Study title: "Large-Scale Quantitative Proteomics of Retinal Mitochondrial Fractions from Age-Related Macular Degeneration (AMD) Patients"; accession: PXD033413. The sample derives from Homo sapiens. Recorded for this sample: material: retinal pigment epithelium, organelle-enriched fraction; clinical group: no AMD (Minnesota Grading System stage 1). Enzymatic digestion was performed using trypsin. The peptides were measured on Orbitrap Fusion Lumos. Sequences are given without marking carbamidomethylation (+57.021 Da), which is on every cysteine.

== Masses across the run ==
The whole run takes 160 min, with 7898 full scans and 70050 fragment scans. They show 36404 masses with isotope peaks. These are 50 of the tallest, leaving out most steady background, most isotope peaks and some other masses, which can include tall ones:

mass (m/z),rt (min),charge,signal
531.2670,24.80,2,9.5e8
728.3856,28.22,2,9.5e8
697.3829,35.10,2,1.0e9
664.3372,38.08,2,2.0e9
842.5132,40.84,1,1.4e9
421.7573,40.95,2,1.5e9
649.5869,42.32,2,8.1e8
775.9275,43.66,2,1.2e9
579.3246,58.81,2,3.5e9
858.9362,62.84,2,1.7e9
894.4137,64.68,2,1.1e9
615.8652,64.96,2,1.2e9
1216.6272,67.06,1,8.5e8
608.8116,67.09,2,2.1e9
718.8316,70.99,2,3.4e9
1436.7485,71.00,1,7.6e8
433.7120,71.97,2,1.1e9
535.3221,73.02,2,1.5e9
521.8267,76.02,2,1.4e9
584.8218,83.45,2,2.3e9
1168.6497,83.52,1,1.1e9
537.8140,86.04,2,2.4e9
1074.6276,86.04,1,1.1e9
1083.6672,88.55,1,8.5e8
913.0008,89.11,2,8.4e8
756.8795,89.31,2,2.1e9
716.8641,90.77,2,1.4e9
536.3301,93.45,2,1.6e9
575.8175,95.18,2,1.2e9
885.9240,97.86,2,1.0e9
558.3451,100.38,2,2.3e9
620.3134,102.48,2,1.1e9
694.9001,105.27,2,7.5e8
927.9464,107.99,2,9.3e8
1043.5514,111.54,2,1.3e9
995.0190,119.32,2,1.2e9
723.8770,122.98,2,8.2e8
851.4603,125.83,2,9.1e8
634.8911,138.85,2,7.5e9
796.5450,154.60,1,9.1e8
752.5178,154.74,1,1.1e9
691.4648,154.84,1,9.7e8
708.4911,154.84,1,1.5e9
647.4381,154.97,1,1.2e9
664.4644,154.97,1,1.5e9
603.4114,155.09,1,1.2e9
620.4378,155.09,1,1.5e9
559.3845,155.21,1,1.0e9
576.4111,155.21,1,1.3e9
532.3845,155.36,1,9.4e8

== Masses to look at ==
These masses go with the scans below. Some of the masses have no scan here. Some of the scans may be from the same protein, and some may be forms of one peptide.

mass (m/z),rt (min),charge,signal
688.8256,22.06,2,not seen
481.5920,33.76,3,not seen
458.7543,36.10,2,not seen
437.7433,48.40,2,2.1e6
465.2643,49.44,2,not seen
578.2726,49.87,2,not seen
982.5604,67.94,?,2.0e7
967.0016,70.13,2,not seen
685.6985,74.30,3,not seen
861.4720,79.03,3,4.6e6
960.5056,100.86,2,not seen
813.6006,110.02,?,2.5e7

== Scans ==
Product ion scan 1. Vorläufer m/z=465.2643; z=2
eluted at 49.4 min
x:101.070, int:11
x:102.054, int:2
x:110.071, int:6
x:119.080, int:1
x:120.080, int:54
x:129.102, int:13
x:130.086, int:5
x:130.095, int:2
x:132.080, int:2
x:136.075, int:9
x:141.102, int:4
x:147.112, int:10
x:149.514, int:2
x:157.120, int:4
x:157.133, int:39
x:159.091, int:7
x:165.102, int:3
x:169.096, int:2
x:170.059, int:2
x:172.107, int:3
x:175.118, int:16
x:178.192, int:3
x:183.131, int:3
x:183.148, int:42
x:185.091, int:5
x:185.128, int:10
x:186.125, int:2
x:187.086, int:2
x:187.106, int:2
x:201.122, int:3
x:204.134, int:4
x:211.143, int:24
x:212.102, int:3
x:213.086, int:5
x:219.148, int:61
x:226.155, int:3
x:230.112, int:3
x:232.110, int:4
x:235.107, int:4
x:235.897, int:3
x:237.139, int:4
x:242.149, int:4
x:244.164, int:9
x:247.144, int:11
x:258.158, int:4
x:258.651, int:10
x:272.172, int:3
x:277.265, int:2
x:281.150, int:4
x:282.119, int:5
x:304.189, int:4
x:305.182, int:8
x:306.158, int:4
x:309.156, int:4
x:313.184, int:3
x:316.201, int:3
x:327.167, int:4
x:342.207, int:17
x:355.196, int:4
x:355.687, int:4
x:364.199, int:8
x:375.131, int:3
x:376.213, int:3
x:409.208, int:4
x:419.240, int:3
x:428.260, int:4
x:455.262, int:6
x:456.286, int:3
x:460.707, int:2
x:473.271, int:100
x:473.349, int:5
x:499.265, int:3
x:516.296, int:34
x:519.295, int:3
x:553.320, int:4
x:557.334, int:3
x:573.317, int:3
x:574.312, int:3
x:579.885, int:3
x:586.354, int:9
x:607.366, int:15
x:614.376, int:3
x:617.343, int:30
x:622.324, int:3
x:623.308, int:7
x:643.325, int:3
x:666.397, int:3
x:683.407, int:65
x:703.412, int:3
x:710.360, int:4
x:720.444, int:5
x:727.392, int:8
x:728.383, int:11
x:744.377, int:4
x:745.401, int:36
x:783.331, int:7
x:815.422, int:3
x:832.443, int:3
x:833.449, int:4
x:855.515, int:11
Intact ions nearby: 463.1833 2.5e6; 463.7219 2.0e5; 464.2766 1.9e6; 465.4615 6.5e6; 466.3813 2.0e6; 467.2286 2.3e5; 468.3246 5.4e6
Likeliest peptide: ALQTPLMR
P(correct): 99%
Other candidates: nothing close
Protein: Malonyl-CoA decarboxylase, mitochondrial (MLYCD, O95822)
Fragment assignments:
157.133,a2
745.401,y6
516.296,y4
617.343,y5
175.118,y1
728.383,y6-17
101.070,Q immonium
185.128,b2
258.651,y4^2
727.392,y6-18
364.199,y6-18^2
306.158,y2
327.167,internal QTP
309.156,internal QTP-18
313.184,b3
419.240,y3
499.265,y4-17
Probably mixed in: FVPLPASAK (2+, m/z 465.27): y1 147.112, b2 247.144, y3 305.182, y5 473.271, y6 586.354, y7 683.407

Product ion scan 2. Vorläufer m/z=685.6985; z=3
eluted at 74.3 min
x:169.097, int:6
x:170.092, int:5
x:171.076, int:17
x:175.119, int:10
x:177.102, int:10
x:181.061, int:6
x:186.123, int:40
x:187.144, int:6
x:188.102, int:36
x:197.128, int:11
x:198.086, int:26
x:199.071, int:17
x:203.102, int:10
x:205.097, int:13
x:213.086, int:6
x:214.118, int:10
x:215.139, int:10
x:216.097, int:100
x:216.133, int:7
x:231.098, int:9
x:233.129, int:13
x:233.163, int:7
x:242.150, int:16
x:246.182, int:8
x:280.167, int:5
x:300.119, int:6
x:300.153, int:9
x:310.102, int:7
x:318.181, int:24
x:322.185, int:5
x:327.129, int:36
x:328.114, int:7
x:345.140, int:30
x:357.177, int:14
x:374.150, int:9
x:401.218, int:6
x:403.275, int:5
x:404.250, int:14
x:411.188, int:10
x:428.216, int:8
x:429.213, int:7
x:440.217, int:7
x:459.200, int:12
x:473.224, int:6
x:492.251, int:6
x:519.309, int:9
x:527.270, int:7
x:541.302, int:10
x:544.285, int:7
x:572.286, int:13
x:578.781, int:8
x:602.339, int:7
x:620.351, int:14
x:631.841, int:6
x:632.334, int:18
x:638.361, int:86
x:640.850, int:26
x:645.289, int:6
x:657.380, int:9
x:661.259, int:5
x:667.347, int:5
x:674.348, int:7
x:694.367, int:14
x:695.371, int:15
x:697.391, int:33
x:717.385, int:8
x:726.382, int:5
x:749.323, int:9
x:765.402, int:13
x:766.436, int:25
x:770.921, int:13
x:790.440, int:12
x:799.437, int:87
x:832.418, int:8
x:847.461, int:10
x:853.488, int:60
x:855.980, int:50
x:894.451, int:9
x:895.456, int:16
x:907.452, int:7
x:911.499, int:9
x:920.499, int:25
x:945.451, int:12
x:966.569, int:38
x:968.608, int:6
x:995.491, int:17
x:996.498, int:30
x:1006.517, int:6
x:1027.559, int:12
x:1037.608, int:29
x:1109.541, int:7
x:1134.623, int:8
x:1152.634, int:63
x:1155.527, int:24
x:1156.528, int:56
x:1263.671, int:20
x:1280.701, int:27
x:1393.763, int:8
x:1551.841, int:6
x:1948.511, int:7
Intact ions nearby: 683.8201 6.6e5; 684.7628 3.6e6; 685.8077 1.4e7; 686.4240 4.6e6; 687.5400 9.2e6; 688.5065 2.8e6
Likeliest peptide: NTEIGFLQDALSKPHGTVK
P(correct): 99%
Other candidates: nothing close
Protein: Aspartate--tRNA ligase, mitochondrial (DARS2, Q6PI48)
Fragment assignments:
216.097,b2
799.437,y15^2
638.361,y6
1152.634,y11
853.488,y8
855.980,y16^2
966.569,y9
188.102,a2
327.129,b3-18
697.391,y13^2
345.140,b3
1037.608,y10
1280.701,y12
640.850,y12^2
198.086,b2-18
920.499,y17^2
318.181,internal IGF
1263.671,y12-17
632.334,y12-17^2
199.071,b2-17
242.150,internal LQ
404.250,y4
357.177,internal LQD
620.351,y6-18
770.921,y14^2
205.097,internal GF
177.102,internal GF-28
203.102,internal TE-28
847.461,y16-17^2
300.153,internal EIG
519.309,y10^2
911.499,y17-18^2
231.098,internal TE
246.182,y2
428.216,internal LQDA
1134.623,y11-18
328.114,b3-17
216.133,internal SK
440.217,b4-18
631.841,y12-18^2
645.289,b6-17
213.086,internal TE-18

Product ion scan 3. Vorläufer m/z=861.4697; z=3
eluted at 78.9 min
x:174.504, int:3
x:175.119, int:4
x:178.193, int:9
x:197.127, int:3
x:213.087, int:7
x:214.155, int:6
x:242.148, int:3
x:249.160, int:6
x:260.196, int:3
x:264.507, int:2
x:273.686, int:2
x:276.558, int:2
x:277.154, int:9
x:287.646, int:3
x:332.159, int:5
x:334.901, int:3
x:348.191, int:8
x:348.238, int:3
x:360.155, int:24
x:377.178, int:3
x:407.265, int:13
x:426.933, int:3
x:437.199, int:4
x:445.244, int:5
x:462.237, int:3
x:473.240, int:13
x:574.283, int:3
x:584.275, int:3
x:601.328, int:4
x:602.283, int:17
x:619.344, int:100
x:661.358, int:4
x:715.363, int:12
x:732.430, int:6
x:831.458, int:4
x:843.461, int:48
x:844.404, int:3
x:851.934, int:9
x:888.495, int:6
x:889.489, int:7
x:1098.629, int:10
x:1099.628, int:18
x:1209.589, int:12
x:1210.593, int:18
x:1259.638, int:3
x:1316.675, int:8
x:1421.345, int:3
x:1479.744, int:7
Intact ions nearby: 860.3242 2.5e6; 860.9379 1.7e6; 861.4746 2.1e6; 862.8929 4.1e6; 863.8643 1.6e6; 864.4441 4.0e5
Likeliest peptide: LYPEAEEIGASVRDLPGLKTPLGR isolated at M+1
P(correct): 40%
Other candidates: another sequence or form, probability 60%
Protein: RUN and FYVE domain-containing protein 2 (RUFY2, Q8WXA3), if the peptide is right
Fragment assignments:
277.154,b2
249.160,a2
175.119,y1
574.283,b5
1259.638,b12

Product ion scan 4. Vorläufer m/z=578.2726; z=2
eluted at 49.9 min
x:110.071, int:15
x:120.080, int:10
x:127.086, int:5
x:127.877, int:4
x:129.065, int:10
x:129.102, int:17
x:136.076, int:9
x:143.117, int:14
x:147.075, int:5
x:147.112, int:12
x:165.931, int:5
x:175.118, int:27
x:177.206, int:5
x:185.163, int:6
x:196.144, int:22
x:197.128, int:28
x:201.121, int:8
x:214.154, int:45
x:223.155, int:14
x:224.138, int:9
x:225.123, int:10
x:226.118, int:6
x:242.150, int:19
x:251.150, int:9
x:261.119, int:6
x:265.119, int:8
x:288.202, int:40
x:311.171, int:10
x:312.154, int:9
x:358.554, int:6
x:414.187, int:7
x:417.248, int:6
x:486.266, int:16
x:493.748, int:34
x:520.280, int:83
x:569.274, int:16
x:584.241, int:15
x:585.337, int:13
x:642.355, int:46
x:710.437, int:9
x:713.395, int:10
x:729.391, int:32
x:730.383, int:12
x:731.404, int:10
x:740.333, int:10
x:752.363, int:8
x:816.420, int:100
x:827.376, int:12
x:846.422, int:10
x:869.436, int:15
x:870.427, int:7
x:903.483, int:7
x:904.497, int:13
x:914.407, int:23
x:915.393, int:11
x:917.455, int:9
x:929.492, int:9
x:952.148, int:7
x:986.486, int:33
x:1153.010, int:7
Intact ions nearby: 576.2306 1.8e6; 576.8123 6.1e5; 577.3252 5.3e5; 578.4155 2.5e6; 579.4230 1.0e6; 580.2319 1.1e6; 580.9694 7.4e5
Likeliest peptide: QLSSGVS[Phospho]EIR
P(correct): 99%
Other candidates: nothing close
Protein: Heat shock protein beta-1 (HSPB1, P04792)
Fragment assignments:
816.420,y8-98
642.355,y6-98
214.154,a2
288.202,y2
729.391,y7-98
175.118,y1
914.407,y8
242.150,b2
569.274,parent-18^2
486.266,y4-98
584.241,y4
585.337,y5-98
827.376,y7
311.171,b3-18
740.333,y6
225.123,b2-17
224.138,b2-18
312.154,b3-17
929.492,y9-98
201.121,internal LS
414.187,y7^2
417.248,y3

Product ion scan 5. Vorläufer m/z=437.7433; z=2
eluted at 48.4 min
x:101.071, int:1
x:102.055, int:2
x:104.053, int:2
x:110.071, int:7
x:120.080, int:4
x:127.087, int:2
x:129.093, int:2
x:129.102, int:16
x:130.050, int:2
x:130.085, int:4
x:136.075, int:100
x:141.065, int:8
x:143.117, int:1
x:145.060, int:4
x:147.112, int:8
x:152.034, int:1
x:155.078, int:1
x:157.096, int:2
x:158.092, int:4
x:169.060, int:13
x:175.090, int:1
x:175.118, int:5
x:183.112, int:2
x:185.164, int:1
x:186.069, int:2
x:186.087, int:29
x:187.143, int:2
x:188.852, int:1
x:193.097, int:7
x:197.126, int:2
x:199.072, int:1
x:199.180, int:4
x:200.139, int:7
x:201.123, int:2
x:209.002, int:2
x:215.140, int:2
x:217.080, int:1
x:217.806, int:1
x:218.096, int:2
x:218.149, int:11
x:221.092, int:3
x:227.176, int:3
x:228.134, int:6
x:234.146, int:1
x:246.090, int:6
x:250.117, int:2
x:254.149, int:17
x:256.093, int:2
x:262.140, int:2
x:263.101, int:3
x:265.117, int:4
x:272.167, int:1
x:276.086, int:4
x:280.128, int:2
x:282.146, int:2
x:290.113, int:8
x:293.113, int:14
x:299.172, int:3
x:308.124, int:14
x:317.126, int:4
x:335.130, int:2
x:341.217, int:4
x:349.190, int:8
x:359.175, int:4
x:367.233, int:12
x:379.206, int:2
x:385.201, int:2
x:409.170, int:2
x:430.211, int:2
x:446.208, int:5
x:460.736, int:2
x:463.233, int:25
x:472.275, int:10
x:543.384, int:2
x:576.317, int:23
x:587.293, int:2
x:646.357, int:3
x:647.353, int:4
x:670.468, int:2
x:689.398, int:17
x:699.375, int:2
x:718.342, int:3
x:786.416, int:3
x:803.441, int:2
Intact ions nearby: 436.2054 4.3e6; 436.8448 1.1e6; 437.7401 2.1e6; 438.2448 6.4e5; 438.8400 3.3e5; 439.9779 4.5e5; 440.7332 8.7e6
Likeliest peptide: ANLLNMAK
P(correct): 99%
Other candidates: nothing close
Protein: RUN and FYVE domain-containing protein 2 (RUFY2, Q8WXA3)
Fragment assignments:
186.087,b2
463.233,y4
576.317,y5
689.398,y6
129.102,y1-18
169.060,b2-17
218.149,y2
147.112,y1
349.190,y3
200.139,y2-18
446.208,y4-17
341.217,internal NLL
317.126,internal NMA
130.085,y1-17
158.092,a2
359.175,internal LNM
299.172,b3
786.416,y7-17
803.441,y7
104.053,M immonium
282.146,b3-17
201.123,y2-17
430.211,internal LNMA

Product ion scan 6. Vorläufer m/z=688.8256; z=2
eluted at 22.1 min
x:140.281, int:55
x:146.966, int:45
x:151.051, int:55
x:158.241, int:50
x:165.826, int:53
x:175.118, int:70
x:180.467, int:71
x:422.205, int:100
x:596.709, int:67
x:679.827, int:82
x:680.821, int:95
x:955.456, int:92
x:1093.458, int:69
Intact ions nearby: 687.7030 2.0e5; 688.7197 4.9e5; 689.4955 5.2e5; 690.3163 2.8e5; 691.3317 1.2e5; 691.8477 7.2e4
Likeliest peptide: RDVKPDEDMSGK
P(correct): 60%
Other candidates: another sequence or form, probability 40%
Protein: Sickle tail protein homolog (KIAA1217, Q5T5P2), if the peptide is right
Fragment assignments:
422.205,y4
955.456,b8
679.827,parent-18^2

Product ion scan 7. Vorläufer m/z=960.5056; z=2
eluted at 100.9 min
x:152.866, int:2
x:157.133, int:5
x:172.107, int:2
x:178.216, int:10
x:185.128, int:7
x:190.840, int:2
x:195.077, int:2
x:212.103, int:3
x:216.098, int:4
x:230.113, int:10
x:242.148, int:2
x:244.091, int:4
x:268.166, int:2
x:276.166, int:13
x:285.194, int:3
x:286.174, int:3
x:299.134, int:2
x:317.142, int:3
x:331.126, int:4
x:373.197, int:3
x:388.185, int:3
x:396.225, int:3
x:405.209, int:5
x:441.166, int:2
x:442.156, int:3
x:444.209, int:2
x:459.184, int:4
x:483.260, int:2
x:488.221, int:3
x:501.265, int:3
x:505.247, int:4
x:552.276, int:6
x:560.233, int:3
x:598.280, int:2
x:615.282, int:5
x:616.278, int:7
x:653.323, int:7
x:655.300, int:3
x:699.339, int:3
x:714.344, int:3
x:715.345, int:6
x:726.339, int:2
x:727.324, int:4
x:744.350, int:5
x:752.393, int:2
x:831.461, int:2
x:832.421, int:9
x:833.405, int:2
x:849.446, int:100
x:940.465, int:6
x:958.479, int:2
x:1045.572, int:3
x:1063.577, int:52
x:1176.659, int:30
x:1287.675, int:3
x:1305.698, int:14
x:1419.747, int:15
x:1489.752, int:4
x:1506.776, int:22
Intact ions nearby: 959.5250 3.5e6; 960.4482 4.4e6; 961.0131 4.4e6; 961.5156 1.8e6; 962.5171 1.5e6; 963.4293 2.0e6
Likeliest peptide: LATQSNEITIPVTFESR[Methyl]
P(correct): 85%
Other candidates: another sequence or form, probability 15%
Protein: Heat shock protein beta-1 (HSPB1, P04792)
Fragment assignments:
849.446,y7
1063.577,y9
1176.659,y10
1506.776,y13
1419.747,y12
1305.698,y11
276.166,y2
230.113,internal TQ
832.421,y7-17
653.323,y5
185.128,b2
940.465,b9-18
552.276,y4
405.209,y3
157.133,a2
744.350,b7
727.324,b7-17
1489.752,y13-17
244.091,internal NE
331.126,internal SNE
216.098,internal QS
459.184,internal QSNE
1045.572,y9-18
212.103,internal TQ-18
501.265,b5
286.174,b3
396.225,b4-18
317.142,internal TQS
388.185,y3-17
299.134,internal TQS-18
958.479,b9
483.260,b5-18
726.339,b7-18
444.209,internal SNEI
598.280,b6-17
752.393,y6
268.166,b3-18
172.107,y1-17

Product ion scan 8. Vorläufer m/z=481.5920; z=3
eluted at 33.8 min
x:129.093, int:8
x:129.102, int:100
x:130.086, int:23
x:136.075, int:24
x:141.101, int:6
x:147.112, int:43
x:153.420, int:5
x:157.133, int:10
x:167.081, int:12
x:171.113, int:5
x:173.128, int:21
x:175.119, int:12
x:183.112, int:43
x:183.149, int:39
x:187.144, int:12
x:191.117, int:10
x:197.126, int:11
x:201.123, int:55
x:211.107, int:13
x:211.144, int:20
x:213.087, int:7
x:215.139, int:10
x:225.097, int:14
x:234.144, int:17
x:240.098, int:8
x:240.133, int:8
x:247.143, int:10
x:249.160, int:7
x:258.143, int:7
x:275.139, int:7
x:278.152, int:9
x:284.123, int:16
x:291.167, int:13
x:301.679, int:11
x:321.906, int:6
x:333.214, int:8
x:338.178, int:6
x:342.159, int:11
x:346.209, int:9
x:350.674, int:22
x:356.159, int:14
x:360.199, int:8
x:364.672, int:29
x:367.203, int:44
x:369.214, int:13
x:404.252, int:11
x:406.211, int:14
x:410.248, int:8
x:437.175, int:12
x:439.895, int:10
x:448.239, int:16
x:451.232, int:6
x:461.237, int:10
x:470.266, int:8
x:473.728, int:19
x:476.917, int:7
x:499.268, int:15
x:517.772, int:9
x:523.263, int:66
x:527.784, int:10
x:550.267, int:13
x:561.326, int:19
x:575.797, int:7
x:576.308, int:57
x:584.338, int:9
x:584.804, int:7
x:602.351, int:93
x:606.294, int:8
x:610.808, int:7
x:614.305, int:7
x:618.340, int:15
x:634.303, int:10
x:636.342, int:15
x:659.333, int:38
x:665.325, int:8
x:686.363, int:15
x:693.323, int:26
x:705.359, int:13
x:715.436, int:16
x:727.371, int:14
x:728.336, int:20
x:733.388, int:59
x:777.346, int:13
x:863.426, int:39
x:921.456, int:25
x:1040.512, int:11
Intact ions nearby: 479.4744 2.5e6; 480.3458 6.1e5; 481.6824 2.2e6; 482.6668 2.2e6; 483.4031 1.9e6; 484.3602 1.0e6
Likeliest peptide: KYPDSHLPTLGSK
P(correct): 99%
Other candidates: nothing close
Protein: Sickle tail protein homolog (KIAA1217, Q5T5P2)
Fragment assignments:
129.102,y1-18
602.351,y6
576.308,y11^2
147.112,y1
364.672,b6^2
921.456,b8-17
136.075,Y immonium
130.086,y1-17
728.336,b6
234.144,y2
715.436,y7
356.159,b6-17^2
291.167,y3
369.214,internal PTLG
437.175,internal PDSH
404.252,y4
301.679,y6^2
527.784,y10^2
584.338,y6-18
470.266,y9^2
240.133,internal LGS-18
275.139,b2-17
258.143,internal LGS

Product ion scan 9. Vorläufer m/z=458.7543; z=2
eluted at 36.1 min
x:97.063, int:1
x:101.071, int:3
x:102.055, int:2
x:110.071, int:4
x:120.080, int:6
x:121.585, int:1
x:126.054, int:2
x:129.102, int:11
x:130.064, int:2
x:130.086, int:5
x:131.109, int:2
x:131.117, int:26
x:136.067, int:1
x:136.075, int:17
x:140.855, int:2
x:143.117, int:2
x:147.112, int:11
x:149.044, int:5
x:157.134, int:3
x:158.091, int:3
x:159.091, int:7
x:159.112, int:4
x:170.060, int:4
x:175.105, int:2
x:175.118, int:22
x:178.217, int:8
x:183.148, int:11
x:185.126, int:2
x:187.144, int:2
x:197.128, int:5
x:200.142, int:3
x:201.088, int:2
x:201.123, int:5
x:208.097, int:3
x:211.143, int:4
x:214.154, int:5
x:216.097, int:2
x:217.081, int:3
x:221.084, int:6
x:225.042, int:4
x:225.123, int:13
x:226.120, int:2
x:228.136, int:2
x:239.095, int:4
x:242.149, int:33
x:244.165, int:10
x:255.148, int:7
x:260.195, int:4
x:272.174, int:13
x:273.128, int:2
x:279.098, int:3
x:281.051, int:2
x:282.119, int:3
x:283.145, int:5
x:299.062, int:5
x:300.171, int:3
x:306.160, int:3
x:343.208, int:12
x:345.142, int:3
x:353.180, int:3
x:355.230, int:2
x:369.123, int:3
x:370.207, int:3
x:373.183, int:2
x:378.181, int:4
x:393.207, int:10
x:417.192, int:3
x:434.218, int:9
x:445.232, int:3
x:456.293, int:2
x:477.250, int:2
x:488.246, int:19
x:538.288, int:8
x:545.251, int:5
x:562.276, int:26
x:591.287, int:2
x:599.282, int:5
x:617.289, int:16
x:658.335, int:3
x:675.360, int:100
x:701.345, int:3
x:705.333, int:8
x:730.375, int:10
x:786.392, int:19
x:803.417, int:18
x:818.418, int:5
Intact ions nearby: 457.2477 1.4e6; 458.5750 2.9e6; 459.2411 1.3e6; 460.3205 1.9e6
Likeliest peptide: LQLQQMR
P(correct): 99%
Other candidates: nothing close
Protein: Sickle tail protein homolog (KIAA1217, Q5T5P2)
Fragment assignments:
675.360,y5
242.149,b2
562.276,y4
175.118,y1
786.392,y6-17
803.417,y6
225.123,b2-17
434.218,y3
214.154,a2
545.251,y4-17
306.160,y2
658.335,y5-17
158.091,y1-17
417.192,y3-17
101.071,Q immonium
370.207,internal QLQ
355.230,b3
273.128,y4-17^2

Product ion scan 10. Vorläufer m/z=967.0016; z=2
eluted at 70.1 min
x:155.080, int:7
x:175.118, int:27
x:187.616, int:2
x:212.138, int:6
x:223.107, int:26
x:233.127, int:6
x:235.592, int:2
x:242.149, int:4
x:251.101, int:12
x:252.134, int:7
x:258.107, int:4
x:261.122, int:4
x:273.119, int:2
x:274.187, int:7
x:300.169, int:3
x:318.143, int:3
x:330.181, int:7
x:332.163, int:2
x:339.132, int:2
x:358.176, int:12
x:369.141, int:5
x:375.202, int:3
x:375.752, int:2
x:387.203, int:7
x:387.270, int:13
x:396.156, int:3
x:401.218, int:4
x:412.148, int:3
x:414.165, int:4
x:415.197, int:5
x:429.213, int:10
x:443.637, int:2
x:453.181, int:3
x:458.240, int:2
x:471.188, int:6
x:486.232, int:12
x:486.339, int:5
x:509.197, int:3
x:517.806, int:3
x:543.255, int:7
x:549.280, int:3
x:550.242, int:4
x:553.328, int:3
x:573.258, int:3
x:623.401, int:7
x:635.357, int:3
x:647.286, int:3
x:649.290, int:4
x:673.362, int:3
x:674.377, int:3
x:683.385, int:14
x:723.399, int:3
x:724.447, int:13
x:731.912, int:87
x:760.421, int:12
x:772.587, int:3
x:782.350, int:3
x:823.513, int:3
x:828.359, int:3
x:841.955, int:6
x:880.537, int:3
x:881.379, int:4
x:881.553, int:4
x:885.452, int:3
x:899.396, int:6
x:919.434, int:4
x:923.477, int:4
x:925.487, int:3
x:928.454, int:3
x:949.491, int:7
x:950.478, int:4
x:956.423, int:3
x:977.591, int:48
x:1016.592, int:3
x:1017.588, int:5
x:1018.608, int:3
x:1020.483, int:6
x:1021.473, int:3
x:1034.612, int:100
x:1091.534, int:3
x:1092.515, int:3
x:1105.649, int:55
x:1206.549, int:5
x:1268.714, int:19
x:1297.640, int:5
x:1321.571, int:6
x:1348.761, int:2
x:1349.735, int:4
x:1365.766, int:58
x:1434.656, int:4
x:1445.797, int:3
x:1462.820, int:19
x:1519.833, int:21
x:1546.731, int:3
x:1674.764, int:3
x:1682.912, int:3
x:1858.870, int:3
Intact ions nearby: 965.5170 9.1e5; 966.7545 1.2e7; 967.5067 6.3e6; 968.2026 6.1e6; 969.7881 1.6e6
Likeliest peptide: SYYGPPYAGPGVTHVIVR
P(correct): 99%
Other candidates: nothing close
Protein: Pleckstrin homology domain-containing family B member 1 (PLEKHB1, Q9UF11)
Fragment assignments:
1034.612,y10
731.912,y14^2
1365.766,y13
1105.649,y11
977.591,y9
175.118,y1
223.107,a2
1519.833,y15
1462.820,y14
1268.714,y12
683.385,y13^2
724.447,y6
387.270,y3
251.101,b2
760.421,y15^2
358.176,internal PPY
486.232,internal PPYAG
429.213,internal PPYA
623.401,y5
274.187,y2
155.080,internal GP
543.255,internal PYAGPG
252.134,internal GPP
841.955,y16^2
899.396,b8
233.127,internal PY-28
471.188,b4
415.197,internal YGPP
1017.588,y10-17
486.339,y4
414.165,b3
923.477,y17^2
881.379,b8-18
261.122,internal PY
517.806,y10^2
396.156,b3-18
318.143,internal YGP
553.328,y11^2
1016.592,y10-18
647.286,b6-18
823.513,y7
1445.797,y14-17
1682.912,y16
1546.731,b15
828.359,b7
723.399,y14-17^2
880.537,y8
453.181,b4-18
956.423,b9
674.377,y13-18^2
332.163,internal PYA

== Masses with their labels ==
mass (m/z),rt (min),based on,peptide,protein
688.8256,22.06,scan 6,RDVKPDEDMSGK (uncertain),"KIAA1217, if the peptide is right"
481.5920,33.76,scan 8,KYPDSHLPTLGSK,KIAA1217
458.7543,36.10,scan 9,LQLQQMR,KIAA1217
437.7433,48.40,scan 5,ANLLNMAK,RUFY2
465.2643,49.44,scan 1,ALQTPLMR,MLYCD
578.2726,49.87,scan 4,QLSSGVS[Phospho]EIR,HSPB1
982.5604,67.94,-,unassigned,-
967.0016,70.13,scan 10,SYYGPPYAGPGVTHVIVR,PLEKHB1
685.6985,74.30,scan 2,NTEIGFLQDALSKPHGTVK,DARS2
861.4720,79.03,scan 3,LYPEAEEIGASVRDLPGLKTPLGR isolated at M+1 (only a guess),"RUFY2, if the peptide is right"
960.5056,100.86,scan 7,LATQSNEITIPVTFESR[Methyl],HSPB1
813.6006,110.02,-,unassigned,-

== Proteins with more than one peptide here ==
- Scans 4 and 7: 2 peptides of Heat shock protein beta-1 (HSPB1, P04792). These scans cover residues 80-89 and 172-188 of its 205 residues.
- Scans 8 and 9: 2 peptides of Sickle tail protein homolog (KIAA1217, Q5T5P2). These scans cover residues 457-469 and 658-664 of its 1943 residues. Scan 6 may belong here too.